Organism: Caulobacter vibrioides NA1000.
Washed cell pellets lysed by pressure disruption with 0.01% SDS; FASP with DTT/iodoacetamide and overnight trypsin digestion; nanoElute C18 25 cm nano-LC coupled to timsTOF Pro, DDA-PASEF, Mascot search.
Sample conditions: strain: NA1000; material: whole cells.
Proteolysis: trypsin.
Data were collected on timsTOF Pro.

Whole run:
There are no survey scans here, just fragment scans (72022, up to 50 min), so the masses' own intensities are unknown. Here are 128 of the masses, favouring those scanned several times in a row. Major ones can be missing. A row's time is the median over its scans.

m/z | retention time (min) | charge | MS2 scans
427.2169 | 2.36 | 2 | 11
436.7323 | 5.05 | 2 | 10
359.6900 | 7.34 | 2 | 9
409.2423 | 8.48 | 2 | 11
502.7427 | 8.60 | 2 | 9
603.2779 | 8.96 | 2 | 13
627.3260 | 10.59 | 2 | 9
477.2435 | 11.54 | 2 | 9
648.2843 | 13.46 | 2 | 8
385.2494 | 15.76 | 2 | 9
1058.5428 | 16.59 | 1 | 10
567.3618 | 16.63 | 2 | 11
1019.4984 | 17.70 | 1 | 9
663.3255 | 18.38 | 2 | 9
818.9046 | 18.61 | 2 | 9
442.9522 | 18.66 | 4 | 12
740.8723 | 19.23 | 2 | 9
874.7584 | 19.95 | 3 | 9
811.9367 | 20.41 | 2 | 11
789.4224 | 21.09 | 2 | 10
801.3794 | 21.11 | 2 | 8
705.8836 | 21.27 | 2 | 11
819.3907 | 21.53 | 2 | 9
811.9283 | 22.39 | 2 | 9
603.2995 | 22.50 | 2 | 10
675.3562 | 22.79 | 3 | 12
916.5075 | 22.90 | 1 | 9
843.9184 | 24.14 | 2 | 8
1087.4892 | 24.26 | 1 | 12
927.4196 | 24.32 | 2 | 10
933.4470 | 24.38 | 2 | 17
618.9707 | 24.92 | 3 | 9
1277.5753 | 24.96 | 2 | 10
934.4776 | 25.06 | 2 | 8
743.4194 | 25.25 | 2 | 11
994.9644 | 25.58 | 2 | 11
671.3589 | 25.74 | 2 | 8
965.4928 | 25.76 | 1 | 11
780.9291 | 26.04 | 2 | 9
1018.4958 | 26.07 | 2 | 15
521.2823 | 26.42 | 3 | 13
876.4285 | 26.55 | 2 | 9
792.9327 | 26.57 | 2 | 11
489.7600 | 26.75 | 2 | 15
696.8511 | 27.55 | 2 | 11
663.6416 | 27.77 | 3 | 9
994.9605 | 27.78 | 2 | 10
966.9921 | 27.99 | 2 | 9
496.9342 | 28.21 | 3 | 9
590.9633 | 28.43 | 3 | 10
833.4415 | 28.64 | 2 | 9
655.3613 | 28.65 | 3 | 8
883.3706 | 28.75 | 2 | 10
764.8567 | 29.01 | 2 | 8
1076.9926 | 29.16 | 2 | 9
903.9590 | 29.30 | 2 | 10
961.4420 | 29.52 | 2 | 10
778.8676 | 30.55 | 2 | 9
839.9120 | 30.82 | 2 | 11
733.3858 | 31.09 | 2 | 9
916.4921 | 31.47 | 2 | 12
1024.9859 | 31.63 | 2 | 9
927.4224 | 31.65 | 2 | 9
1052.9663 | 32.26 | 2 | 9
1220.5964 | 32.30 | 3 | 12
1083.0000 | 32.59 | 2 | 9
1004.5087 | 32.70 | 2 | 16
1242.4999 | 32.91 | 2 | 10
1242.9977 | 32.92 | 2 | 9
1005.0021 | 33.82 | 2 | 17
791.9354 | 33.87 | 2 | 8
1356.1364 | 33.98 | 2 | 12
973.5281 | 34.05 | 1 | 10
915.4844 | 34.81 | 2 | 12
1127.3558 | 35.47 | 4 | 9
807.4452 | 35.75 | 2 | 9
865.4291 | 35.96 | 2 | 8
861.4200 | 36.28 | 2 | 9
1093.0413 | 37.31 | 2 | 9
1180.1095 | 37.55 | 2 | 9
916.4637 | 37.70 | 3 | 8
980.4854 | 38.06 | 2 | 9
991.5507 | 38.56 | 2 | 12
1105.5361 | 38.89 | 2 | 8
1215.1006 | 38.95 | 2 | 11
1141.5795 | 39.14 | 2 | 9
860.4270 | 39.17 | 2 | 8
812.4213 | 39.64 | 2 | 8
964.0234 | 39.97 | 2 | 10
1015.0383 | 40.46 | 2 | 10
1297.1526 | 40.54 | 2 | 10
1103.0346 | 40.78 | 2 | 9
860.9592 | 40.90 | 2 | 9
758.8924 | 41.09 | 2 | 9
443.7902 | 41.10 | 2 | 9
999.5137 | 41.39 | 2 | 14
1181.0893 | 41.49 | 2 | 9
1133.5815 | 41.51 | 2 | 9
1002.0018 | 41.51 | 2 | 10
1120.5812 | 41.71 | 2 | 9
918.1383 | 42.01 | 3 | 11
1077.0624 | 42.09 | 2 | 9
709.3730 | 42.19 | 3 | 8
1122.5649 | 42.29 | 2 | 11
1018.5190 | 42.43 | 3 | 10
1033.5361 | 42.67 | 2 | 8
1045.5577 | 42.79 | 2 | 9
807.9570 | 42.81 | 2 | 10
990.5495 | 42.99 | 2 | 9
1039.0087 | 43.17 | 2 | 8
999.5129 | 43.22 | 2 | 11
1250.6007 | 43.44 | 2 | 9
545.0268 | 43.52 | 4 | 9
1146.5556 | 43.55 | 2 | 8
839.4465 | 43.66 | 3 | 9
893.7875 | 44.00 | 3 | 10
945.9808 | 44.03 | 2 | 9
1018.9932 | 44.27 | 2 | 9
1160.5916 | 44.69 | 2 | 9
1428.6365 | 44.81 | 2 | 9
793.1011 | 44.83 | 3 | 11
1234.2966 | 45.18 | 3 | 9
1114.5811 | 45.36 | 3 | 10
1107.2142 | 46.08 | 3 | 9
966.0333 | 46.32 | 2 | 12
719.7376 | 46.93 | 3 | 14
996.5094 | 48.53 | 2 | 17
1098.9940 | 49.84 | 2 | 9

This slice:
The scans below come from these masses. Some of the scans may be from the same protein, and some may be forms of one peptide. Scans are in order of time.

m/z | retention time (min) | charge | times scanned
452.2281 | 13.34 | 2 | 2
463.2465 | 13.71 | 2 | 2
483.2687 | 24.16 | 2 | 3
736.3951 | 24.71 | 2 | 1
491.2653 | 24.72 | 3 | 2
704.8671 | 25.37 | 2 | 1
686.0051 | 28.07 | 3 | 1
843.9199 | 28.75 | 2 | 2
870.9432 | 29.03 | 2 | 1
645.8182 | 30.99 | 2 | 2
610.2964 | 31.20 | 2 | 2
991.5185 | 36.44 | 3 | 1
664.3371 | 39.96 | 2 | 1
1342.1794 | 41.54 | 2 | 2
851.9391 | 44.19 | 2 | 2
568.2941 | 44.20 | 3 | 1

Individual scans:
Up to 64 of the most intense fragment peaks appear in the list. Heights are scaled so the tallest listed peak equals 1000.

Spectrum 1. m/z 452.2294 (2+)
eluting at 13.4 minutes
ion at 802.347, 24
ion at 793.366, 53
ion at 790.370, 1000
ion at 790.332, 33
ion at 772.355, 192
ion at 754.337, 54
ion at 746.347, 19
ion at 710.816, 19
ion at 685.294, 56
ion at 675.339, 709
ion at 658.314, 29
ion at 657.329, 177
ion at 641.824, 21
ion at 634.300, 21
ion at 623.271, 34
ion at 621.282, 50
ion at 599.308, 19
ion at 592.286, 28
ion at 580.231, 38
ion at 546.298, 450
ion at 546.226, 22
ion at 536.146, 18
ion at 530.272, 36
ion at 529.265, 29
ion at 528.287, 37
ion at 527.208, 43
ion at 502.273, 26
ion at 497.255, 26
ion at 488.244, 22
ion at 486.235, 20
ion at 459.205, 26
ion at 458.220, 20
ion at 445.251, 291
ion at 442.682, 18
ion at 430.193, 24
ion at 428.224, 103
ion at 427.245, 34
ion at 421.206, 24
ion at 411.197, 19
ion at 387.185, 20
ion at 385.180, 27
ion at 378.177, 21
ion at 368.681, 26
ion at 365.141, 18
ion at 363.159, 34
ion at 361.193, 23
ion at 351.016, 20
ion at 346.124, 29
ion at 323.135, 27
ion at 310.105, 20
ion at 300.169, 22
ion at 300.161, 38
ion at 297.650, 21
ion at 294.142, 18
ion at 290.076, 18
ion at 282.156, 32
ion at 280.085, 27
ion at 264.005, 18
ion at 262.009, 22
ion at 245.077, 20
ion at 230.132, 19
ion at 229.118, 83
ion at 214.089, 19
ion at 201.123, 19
Matched peaks: 790.370 (y7); 675.339 (y6); 546.298 (y5); 445.251 (y4); 772.355 (y7-H2O); 657.329 (y6-H2O); 428.224 (y4-NH3); 229.118 (b2); 528.287 (y5-H2O); 346.124 (int DET); 529.265 (y5-NH3); 459.205 (b4); 430.193 (int ETQA); 300.169 (y3-NH3); 245.077 (int DE); 201.123 (a2)
Top candidate: LDETQAAR
Reliability: 99%
Source protein: Probable glycine dehydrogenase (decarboxylating) subunit 2 (gcvPB, Q9A354)

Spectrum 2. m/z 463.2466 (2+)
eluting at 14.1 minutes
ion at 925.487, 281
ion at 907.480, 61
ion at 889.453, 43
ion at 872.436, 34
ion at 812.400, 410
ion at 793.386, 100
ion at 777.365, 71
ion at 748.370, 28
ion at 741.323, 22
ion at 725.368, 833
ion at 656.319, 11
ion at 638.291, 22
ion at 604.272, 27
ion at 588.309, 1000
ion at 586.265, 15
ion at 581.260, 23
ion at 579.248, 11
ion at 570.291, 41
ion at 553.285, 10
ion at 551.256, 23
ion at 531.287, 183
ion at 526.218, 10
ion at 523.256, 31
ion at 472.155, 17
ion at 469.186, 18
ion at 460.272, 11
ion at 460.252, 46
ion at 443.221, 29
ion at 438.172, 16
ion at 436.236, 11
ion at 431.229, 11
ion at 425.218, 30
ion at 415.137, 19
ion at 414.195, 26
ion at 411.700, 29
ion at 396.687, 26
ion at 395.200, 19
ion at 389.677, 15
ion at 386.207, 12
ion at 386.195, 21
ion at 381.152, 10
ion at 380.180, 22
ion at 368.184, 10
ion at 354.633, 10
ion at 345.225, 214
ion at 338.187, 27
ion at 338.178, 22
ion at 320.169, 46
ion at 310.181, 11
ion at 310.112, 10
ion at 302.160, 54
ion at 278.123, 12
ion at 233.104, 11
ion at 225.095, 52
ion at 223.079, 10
Matched peaks: 588.309 (y6); 725.368 (y7); 812.400 (y8); 925.487 (precursor); 345.225 (y3); 531.287 (y5); 320.169 (b3-H2O); 460.252 (y4); 570.291 (y6-H2O); 443.221 (y4-NH3); 581.260 (b6); 638.291 (b7); 338.178 (b3); 395.200 (b4); 310.181 (a3); 381.152 (int HGAD)
Top candidate: LSHGADGLR
Reliability: 99%
Source protein: Probable glycine dehydrogenase (decarboxylating) subunit 2 (gcvPB, Q9A354)

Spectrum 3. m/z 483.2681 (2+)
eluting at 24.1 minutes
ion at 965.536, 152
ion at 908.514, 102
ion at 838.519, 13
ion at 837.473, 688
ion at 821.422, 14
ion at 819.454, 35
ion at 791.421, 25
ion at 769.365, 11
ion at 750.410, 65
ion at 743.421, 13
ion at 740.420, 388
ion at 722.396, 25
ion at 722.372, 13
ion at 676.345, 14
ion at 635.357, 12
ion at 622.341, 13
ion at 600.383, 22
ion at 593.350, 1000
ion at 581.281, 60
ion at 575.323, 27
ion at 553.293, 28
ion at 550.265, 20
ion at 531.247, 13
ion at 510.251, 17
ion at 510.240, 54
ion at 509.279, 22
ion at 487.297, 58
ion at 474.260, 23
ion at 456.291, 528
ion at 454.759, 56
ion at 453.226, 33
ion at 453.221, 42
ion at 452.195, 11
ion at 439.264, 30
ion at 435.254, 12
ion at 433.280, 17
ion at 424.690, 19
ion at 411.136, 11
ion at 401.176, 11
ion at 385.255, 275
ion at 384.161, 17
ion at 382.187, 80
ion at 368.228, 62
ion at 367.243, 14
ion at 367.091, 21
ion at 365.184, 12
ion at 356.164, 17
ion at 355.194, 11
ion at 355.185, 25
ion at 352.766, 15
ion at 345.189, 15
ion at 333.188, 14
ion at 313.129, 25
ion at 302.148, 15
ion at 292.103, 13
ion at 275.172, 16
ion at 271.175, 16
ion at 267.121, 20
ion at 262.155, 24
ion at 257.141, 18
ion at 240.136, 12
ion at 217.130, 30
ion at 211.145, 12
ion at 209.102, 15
Matched peaks: 593.350 (y5); 837.473 (y7); 456.291 (y4); 740.420 (y6); 385.255 (y3); 965.536 (precursor); 908.514 (y8); 382.187 (int PFH); 368.228 (y3-NH3); 581.281 (b6); 454.759 (y8^2+); 453.226 (int APFH); 439.264 (y4-NH3); 791.421 (b8); 474.260 (precursor-H2O^2+); 510.251 (b5); 271.175 (y2-NH3); 209.102 (int HA); 367.243 (y3-H2O); 211.145 (int PL)
Top candidate: GAPFHAPLR
Reliability: 99%
Source protein: Probable glycine dehydrogenase (decarboxylating) subunit 2 (gcvPB, Q9A354)

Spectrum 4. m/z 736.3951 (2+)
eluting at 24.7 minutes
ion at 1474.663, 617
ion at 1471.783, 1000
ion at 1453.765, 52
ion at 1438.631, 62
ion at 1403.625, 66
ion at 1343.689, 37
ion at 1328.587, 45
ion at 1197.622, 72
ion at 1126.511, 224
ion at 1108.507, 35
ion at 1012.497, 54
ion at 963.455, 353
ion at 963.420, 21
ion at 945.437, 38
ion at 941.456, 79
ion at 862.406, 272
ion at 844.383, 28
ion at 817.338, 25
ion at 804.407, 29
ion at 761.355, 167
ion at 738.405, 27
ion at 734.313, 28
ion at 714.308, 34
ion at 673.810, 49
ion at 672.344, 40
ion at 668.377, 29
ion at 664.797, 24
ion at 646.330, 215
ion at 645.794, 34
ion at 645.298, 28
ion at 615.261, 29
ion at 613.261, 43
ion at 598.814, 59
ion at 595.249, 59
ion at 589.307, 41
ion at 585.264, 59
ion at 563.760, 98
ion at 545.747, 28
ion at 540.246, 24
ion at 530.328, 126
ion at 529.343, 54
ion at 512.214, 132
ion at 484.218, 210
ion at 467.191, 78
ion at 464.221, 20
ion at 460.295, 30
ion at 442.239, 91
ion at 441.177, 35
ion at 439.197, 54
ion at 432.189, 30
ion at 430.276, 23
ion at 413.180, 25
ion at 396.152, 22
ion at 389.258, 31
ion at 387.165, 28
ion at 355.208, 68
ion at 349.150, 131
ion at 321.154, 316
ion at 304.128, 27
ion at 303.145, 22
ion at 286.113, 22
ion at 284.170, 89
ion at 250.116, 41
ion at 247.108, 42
Matched peaks: 1471.783 (precursor); 941.456 (y8); 598.814 (y11^2+); 529.343 (y5); 1012.497 (y9); 672.344 (y12^2+); 1343.689 (y12); 389.258 (b3); 460.295 (b4); 668.377 (b6); 804.407 (y7); 430.276 (y4)
Top candidate: KFLAAHC(cam)DVGVVR
Reliability: 90%
Source protein: Acyl-CoA dehydrogenase, short-chain specific (CCNA_02564, A0A0H3CA38)

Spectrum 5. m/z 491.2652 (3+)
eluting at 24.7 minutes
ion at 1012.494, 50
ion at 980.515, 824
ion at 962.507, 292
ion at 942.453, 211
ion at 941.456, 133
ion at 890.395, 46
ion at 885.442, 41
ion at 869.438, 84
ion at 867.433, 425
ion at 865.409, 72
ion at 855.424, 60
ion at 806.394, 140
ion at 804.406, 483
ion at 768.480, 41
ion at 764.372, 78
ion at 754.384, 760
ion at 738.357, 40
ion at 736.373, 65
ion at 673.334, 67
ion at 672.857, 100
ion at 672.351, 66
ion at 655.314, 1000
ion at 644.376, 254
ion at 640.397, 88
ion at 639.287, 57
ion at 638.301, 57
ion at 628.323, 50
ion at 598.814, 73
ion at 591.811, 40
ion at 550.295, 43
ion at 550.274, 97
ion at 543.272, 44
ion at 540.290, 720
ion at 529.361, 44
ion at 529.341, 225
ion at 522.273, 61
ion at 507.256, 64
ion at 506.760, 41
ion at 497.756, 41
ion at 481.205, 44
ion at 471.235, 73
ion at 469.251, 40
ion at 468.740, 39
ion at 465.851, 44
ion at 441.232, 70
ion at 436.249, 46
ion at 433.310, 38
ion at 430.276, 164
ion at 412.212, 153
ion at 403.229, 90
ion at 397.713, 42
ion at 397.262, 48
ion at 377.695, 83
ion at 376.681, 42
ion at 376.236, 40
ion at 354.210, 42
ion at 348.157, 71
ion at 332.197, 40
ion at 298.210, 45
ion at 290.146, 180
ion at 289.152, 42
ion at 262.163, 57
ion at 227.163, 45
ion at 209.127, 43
The same neutral mass as scan 4, in a different charge state and at about the same time. The peaks in common include scan 4's y4, y5, y7, y8, y9, y11^2+ and y12^2+.
Matched peaks: 804.406 (y7); 644.376 (y6); 529.341 (y5); 430.276 (y4); 941.456 (y8); 672.857 (y12^2+ 13C); 550.274 (b10^2+); 471.235 (y8^2+); 598.814 (y11^2+); 672.351 (y12^2+); 1012.494 (y9); 506.760 (y9^2+); 497.756 (y9-H2O^2+)
Top candidate: KFLAAHC(cam)DVGVVR
Reliability: 99%
Source protein: Acyl-CoA dehydrogenase, short-chain specific (CCNA_02564, A0A0H3CA38)

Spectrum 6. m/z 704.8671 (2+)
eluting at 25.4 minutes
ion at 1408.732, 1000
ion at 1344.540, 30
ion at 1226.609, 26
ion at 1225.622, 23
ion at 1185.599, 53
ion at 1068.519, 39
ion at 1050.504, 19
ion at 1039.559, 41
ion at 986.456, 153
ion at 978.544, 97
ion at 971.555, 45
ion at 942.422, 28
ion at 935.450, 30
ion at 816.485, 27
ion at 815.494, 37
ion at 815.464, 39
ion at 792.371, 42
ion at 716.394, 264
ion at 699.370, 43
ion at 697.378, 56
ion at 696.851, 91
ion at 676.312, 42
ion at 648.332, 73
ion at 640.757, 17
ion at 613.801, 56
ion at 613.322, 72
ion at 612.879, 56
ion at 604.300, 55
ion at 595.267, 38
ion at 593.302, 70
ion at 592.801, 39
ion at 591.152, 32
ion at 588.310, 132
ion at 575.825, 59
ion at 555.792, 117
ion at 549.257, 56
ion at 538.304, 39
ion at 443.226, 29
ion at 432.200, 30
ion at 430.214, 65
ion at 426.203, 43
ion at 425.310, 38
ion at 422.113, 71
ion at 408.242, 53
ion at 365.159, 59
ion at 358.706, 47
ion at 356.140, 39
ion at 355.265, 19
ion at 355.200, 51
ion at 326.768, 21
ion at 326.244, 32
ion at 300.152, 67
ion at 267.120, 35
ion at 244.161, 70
Matched peaks: 1408.732 (precursor); 716.394 (y6); 588.310 (y5); 978.544 (y8); 648.332 (y11^2+); 300.152 (b3); 604.300 (y10-NH3^2+); 408.242 (y7^2+); 358.706 (y6^2+); 699.370 (y6-NH3); 815.464 (y7); 935.450 (b8)
Top candidate: LADMYVKNEVAR
Reliability: 99%
Source protein: Acyl-CoA dehydrogenase, short-chain specific (CCNA_02564, A0A0H3CA38)

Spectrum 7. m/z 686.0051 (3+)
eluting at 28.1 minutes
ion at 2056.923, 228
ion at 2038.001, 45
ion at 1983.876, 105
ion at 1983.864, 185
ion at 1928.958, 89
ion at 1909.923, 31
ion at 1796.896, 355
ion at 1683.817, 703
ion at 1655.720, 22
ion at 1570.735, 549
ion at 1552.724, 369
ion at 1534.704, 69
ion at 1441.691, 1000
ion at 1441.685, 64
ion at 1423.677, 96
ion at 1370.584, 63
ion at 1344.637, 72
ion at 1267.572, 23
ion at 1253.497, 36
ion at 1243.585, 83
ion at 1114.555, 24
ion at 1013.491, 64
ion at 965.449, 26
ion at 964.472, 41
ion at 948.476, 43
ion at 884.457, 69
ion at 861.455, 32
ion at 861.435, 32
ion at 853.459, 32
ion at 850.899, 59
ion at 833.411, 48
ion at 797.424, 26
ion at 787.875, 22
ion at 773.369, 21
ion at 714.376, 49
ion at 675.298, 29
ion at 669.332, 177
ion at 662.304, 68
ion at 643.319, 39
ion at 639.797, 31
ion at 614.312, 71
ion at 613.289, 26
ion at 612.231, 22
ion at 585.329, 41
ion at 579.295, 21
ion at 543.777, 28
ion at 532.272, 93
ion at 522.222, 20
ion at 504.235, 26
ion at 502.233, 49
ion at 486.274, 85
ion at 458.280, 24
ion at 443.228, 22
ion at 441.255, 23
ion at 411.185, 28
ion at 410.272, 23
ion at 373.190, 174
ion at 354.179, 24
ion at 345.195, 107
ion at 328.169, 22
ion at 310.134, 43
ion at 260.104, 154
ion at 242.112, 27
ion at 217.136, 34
Matched peaks: 1441.691 (y12); 1683.817 (y14); 1570.735 (y13); 1552.724 (y13-H2O); 1796.896 (y15); 669.332 (y5); 373.190 (b4); 260.104 (b3); 345.195 (a4); 1423.677 (y12-H2O); 532.272 (y4); 486.274 (b5); 1243.585 (y10); 1344.637 (y11); 884.457 (y7); 1013.491 (y8); 833.411 (y14-H2O^2+); 964.472 (y16^2+); 643.319 (y16^3+); 1909.923 (y16-H2O); 613.289 (y10-H2O^2+); 797.424 (y6); 458.280 (a5); 1114.555 (y9)
Top candidate: GAMLIEPTETESKHELDR
Reliability: 99%
Source protein: Probable glycine dehydrogenase (decarboxylating) subunit 2 (gcvPB, Q9A354)

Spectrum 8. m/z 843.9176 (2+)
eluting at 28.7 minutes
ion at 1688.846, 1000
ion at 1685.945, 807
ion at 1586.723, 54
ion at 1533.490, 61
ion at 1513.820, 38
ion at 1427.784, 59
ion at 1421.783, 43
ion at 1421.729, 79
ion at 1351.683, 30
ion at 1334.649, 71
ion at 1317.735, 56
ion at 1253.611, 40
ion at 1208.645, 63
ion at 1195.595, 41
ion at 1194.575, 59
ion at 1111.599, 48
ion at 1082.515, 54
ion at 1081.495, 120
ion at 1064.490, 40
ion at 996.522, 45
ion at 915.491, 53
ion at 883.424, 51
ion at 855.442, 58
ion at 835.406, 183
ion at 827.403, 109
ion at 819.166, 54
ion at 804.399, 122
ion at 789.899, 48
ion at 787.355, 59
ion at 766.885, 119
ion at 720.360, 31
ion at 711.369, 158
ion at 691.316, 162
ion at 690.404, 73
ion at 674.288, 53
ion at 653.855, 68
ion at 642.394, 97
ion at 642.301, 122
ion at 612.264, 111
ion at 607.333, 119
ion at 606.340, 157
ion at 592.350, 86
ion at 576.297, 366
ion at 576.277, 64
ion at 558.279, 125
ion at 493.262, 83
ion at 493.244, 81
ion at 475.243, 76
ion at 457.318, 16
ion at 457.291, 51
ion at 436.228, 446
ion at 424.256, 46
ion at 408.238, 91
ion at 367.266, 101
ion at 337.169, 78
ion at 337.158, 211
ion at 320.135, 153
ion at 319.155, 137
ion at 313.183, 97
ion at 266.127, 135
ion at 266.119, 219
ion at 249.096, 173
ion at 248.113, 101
Matched peaks: 436.228 (b4); 576.297 (y4); 337.158 (b3); 835.406 (precursor-NH3^2+); 249.096 (b2-NH3); 691.316 (y5); 711.369 (y12^2+); 606.340 (b6); 320.135 (b3-NH3); 319.155 (b3-H2O); 266.127 (b2); 558.279 (y4-H2O); 804.399 (y6); 1081.495 (y8); 766.885 (y13-NH3^2+); 248.113 (b2-H2O); 408.238 (a4); 493.244 (b5); 1421.729 (y12); 475.243 (y3); 1194.575 (y9); 855.442 (a8); 674.288 (y5-NH3); 883.424 (b8); 996.522 (b9); 1195.595 (b11-NH3); 1064.490 (y8-NH3)
Top candidate: HQAVGLNYIDTYHR
Reliability: 99%
Source protein: Quinone oxidoreductase (qor, A0A0H3CEK4)

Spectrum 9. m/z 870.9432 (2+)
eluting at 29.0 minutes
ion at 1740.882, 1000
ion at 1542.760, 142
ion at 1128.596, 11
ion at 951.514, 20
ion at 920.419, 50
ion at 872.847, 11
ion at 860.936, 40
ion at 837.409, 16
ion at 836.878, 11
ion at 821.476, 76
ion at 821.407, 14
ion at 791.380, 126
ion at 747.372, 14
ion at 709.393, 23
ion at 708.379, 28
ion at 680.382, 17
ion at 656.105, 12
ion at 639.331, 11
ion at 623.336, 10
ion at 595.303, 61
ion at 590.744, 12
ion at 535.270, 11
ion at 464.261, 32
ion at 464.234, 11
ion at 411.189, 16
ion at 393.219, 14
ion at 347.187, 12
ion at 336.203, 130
Matched peaks: 1740.882 (precursor); 1542.760 (y14); 336.203 (b3); 791.380 (y7); 821.476 (b8); 595.303 (b6); 920.419 (y8); 464.261 (b5); 708.379 (b7); 393.219 (b4); 821.407 (y15^2+); 464.234 (y4); 1128.596 (y10-H2O); 639.331 (b12^2+)
Top candidate: VVHGAMLIEPTETESK
Reliability: 99%
Source protein: Probable glycine dehydrogenase (decarboxylating) subunit 2 (gcvPB, Q9A354)

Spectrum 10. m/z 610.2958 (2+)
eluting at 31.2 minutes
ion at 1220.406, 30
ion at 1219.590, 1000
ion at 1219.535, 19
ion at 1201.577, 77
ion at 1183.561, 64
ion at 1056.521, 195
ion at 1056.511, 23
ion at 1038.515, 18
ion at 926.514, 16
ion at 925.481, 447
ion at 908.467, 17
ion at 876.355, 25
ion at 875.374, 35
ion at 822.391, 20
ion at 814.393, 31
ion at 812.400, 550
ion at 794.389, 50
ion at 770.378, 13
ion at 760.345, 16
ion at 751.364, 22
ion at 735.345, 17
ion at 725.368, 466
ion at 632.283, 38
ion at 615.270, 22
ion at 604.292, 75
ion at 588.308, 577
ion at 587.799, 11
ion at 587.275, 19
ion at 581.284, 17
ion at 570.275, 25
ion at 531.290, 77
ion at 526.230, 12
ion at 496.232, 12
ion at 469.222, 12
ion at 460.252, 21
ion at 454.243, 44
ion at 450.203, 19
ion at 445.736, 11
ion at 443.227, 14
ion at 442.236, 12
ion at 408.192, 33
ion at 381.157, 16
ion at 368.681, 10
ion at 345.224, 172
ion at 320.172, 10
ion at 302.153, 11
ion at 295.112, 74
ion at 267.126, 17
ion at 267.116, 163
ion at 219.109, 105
Compared with scan 2, the neutral mass is about 294.10 Da heavier. Shared peaks include that scan's y3, y4, y5, y6, y7 and y8. Shifted by that mass: that scan's b3 to 632.283 (b5 here), b6 to 875.374 (b8 here).
Matched peaks: 1219.590 (precursor); 588.308 (y6); 812.400 (y8); 725.368 (y7); 925.481 (y9); 1056.521 (y10); 345.224 (y3); 267.116 (a2); 531.290 (y5); 604.292 (a5); 295.112 (b2); 794.389 (y8-H2O); 454.243 (y9-H2O^2+); 632.283 (b5); 875.374 (b8); 408.192 (b3); 460.252 (y4); 1038.515 (y10-H2O); 908.467 (y9-NH3); 760.345 (b7); 443.227 (y4-NH3); 442.236 (y4-H2O); 469.222 (int MLSH)
Top candidate: YMLSHGADGLR
Reliability: 99%
Source protein: Probable glycine dehydrogenase (decarboxylating) subunit 2 (gcvPB, Q9A354)

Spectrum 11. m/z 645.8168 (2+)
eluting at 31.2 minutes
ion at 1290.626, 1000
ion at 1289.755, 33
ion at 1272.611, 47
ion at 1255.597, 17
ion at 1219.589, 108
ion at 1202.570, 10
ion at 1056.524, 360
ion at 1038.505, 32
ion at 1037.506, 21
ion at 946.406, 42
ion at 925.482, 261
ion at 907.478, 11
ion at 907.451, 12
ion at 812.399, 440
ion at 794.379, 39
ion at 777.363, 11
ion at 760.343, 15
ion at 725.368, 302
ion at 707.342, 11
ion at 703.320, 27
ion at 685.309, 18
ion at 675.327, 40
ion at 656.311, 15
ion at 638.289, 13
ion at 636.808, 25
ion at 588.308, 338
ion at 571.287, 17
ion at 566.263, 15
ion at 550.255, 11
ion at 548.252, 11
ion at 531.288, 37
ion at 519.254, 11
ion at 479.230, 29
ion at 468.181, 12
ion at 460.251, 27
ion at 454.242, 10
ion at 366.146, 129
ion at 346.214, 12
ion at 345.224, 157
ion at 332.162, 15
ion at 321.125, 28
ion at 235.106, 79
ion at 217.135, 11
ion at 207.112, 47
Compared with scan 10, this peptide measures about 71.04 Da heavier. Shared peaks include that scan's y3, y4, y5, y6, y7, y8, y9 and y10. Shifted by that mass: scan 10's b2 to 366.146 (b3 here), b3 to 479.230 (b4 here), b5 to 703.320 (b6 here), b8 to 946.406 (b9 here).
Matched peaks: 1290.626 (precursor); 812.399 (y8); 1056.524 (y10); 588.308 (y6); 725.368 (y7); 925.482 (y9); 345.224 (y3); 366.146 (b3); 1219.589 (y11); 235.106 (b2); 207.112 (a2); 946.406 (b9); 675.327 (a6); 531.288 (y5); 1038.505 (y10-H2O); 479.230 (b4); 703.320 (b6); 460.251 (y4); 636.808 (precursor-H2O^2+); 685.309 (b6-H2O); 571.287 (y6-NH3); 566.263 (b5); 332.162 (int MLS); 760.343 (b7); 548.252 (b5-H2O); 907.478 (y9-H2O); 454.242 (y9-H2O^2+); 1202.570 (y11-NH3)
Top candidate: AYMLSHGADGLR
Reliability: 99%
Source protein: Probable glycine dehydrogenase (decarboxylating) subunit 2 (gcvPB, Q9A354)

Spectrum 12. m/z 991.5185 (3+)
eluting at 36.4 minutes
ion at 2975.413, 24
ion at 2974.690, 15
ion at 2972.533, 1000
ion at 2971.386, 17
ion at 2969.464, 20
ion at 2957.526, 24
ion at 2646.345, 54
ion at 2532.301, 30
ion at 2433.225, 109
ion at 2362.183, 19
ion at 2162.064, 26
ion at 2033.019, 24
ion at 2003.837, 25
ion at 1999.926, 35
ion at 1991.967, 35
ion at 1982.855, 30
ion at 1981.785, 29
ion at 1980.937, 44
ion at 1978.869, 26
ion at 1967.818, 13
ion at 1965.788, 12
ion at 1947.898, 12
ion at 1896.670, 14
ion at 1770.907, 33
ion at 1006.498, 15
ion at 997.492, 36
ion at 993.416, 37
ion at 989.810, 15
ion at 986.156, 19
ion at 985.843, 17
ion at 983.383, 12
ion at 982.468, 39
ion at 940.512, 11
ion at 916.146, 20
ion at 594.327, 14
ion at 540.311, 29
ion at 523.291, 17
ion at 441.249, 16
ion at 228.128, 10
Matched peaks: 2972.533 (precursor); 2433.225 (y23); 2646.345 (y25); 2532.301 (y24); 540.311 (b6); 2162.064 (y20); 2033.019 (y19); 2362.183 (y22); 985.843 (precursor-NH3^3+); 523.291 (b6-NH3); 441.249 (b5); 594.327 (b7-NH3); 940.512 (b10)
Top candidate: GAVVNVASIEGLQGHHHSQLGTIAYNTAK
Reliability: 60%
Source protein: D-xylose 1-dehydrogenase (CCNA_01345, A0A0H3C943), if the peptide is right

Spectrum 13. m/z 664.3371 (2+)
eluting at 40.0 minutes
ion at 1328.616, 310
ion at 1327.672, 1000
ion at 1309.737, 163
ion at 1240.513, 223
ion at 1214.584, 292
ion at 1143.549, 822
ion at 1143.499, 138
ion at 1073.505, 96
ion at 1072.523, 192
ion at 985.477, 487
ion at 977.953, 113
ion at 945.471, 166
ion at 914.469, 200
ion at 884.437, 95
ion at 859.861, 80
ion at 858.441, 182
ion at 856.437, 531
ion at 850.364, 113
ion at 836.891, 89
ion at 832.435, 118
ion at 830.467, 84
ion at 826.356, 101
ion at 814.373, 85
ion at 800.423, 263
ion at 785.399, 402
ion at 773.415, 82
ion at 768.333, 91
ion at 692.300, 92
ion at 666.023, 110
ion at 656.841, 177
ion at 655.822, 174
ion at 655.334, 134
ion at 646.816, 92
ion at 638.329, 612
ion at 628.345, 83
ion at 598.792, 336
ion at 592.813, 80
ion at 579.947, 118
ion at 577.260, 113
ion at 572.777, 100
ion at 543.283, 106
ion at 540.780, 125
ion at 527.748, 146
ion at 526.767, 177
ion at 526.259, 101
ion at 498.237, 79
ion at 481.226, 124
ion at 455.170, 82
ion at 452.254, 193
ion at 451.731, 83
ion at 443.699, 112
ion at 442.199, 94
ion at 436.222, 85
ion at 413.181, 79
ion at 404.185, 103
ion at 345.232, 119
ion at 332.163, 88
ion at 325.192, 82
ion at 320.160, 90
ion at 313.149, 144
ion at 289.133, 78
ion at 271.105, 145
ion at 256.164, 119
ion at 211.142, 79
Matched peaks: 1327.672 (precursor); 1143.549 (y10); 638.329 (y5); 856.437 (y7); 985.477 (y8); 785.399 (y6); 598.792 (y11-H2O^2+); 1214.584 (y11); 452.254 (y4); 1072.523 (y9); 655.822 (precursor-NH3^2+); 527.748 (y9-H2O^2+); 655.334 (precursor-H2O^2+); 481.226 (int FWF); 256.164 (b3); 543.283 (b6); 325.192 (b4-H2O)
Top candidate: IAASEAFWFASK
Reliability: 99%
Source protein: Acyl-CoA dehydrogenase, short-chain specific (CCNA_02564, A0A0H3CA38)

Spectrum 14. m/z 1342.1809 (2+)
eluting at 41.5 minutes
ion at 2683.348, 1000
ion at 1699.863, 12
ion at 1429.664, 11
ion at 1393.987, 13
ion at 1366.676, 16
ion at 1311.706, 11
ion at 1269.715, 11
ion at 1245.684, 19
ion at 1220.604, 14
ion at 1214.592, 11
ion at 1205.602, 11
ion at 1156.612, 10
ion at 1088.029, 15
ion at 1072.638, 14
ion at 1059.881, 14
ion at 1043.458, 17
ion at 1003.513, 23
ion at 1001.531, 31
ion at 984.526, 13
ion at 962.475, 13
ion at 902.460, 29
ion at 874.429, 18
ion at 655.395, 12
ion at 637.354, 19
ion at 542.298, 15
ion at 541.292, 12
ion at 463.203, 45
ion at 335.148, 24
Matched peaks: 463.203 (y3); 1001.531 (y9); 902.460 (y8); 335.148 (y2); 984.526 (b10); 541.292 (b6); 1699.863 (y17); 1205.602 (y24-H2O^2+); 1311.706 (y13); 1214.592 (y24^2+); 1156.612 (b12)
Top candidate: IAAGEVIGC(cam)LATSEGPGVVGPATLQC(cam)R
Reliability: 90%
Source protein: Acyl-CoA dehydrogenase, short-chain specific (CCNA_02564, A0A0H3CA38)

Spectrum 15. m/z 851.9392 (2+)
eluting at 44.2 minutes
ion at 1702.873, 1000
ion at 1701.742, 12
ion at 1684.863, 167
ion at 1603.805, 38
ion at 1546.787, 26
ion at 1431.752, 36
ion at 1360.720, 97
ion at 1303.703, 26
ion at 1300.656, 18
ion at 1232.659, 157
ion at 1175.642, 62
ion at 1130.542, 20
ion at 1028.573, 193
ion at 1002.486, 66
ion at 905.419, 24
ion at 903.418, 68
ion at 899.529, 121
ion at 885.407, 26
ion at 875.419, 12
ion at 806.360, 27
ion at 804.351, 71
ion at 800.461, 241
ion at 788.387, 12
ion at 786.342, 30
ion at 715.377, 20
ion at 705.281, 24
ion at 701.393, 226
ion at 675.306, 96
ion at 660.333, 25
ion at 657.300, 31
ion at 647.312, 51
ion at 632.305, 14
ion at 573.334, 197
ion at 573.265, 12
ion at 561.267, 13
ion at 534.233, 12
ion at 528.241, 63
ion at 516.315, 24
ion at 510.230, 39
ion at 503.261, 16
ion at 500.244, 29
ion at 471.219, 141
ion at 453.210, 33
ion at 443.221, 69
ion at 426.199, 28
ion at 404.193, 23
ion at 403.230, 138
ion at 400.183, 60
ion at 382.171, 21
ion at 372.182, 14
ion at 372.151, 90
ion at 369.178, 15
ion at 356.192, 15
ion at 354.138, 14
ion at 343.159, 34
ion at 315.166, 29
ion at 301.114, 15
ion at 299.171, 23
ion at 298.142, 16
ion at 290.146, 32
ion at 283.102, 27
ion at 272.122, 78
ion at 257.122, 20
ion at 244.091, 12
Matched peaks: 1702.873 (precursor); 800.461 (y7); 701.393 (y6); 573.334 (y5); 1028.573 (y9); 1232.659 (y11); 471.219 (b6); 403.230 (y3); 899.529 (y8); 1360.720 (y13); 675.306 (b8); 272.122 (b3); 804.351 (b9); 443.221 (a6); 903.418 (b10); 1002.486 (b11); 528.241 (b7); 1175.642 (y10); 400.183 (b5); 647.312 (a8); 510.230 (b7-H2O); 1603.805 (y16); 1431.752 (y14); 343.159 (b4); 453.210 (b6-H2O); 290.146 (y2); 657.300 (b8-H2O); 786.342 (b9-H2O); 500.244 (a7); 315.166 (a4); 1303.703 (y12); 885.407 (b10-H2O); 1546.787 (y15); 516.315 (y4); 299.171 (int QGI); 382.171 (b5-H2O); 257.122 (int AGAG); 1130.542 (b12); 1300.656 (b14); 301.114 (int GDAG); 875.419 (a10); 244.091 (int GDA)
Top candidate: VGDAGAGFEVVQGILDR
Reliability: 99%
Source protein: Acyl-CoA dehydrogenase, short-chain specific (CCNA_02564, A0A0H3CA38)

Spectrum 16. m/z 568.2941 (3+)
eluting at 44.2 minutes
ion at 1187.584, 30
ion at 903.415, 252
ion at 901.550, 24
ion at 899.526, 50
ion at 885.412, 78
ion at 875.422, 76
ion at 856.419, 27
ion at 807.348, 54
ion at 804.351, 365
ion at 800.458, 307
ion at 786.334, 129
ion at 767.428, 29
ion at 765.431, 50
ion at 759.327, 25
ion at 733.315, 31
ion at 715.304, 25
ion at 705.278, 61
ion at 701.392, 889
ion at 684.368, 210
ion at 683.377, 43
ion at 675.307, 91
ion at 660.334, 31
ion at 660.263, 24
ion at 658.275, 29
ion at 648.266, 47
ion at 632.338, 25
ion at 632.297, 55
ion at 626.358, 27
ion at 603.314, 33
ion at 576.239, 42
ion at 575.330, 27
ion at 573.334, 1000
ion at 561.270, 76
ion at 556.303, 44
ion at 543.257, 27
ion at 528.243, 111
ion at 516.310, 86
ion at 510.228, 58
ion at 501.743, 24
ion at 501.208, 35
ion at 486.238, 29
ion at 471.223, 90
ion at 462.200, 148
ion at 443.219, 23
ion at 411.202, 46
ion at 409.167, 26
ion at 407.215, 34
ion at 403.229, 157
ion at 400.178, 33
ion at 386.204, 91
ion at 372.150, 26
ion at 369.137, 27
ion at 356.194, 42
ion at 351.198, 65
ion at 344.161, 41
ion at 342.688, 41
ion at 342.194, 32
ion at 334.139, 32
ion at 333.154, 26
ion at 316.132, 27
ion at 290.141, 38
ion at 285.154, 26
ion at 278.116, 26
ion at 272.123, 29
Same neutral mass as scan 15, at another charge and at about the same time. Shared peaks include scan 15's b10, y2, y3, y4, y5, y6, y7 and y8.
Matched peaks: 573.334 (y5); 701.392 (y6); 804.351 (b9); 800.458 (y7); 903.415 (b10); 684.368 (y6-NH3); 403.229 (y3); 786.334 (b9-H2O); 528.243 (b7); 675.307 (b8); 386.204 (y3-NH3); 471.223 (b6); 516.310 (y4); 885.412 (b10-H2O); 875.422 (a10); 351.198 (y6^2+); 510.228 (b7-H2O); 899.526 (y8); 556.303 (y5-NH3); 683.377 (y6-H2O); 342.688 (y6-NH3^2+); 290.141 (y2); 400.178 (b5); 334.139 (int GFE); 342.194 (y6-H2O^2+); 272.123 (b3); 333.154 (int GAGF); 285.154 (int VQG)
Top candidate: VGDAGAGFEVVQGILDR
Reliability: 99%
Source protein: Acyl-CoA dehydrogenase, short-chain specific (CCNA_02564, A0A0H3CA38)

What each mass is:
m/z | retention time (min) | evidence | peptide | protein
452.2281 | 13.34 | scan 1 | LDETQAAR | gcvPB
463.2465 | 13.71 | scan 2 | LSHGADGLR | gcvPB
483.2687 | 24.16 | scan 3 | GAPFHAPLR | gcvPB
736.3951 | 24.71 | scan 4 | KFLAAHC(cam)DVGVVR | Acyl-CoA dehydrogenase, short-chain specific (A0A0H3CA38)
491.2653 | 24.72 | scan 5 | KFLAAHC(cam)DVGVVR | Acyl-CoA dehydrogenase, short-chain specific (A0A0H3CA38)
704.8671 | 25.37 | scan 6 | LADMYVKNEVAR | Acyl-CoA dehydrogenase, short-chain specific (A0A0H3CA38)
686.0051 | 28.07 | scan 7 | GAMLIEPTETESKHELDR | gcvPB
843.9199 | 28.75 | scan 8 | HQAVGLNYIDTYHR | qor
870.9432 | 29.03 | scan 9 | VVHGAMLIEPTETESK | gcvPB
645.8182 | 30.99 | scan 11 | AYMLSHGADGLR | gcvPB
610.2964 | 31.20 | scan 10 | YMLSHGADGLR | gcvPB
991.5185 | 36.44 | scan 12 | GAVVNVASIEGLQGHHHSQLGTIAYNTAK (uncertain) | D-xylose 1-dehydrogenase (A0A0H3C943), if the peptide is right
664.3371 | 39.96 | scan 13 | IAASEAFWFASK | Acyl-CoA dehydrogenase, short-chain specific (A0A0H3CA38)
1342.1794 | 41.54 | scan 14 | IAAGEVIGC(cam)LATSEGPGVVGPATLQC(cam)R | Acyl-CoA dehydrogenase, short-chain specific (A0A0H3CA38)
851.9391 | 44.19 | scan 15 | VGDAGAGFEVVQGILDR | Acyl-CoA dehydrogenase, short-chain specific (A0A0H3CA38)
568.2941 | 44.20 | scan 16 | VGDAGAGFEVVQGILDR | Acyl-CoA dehydrogenase, short-chain specific (A0A0H3CA38)

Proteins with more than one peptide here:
- Scans 1, 2, 3, 7, 9, 10 and 11: 7 peptides of Probable glycine dehydrogenase (decarboxylating) subunit 2 (gcvPB, Q9A354). These scans cover residues 367-378, 448-468, 490-498 and 500-507 of its 524 residues.
- Scans 4, 5, 6, 13, 14, 15 and 16: 5 peptides of Acyl-CoA dehydrogenase, short-chain specific (CCNA_02564, A0A0H3CA38). These scans cover residues 18-30, 115-141, 212-228, 272-283 and 309-320 of its 371 residues.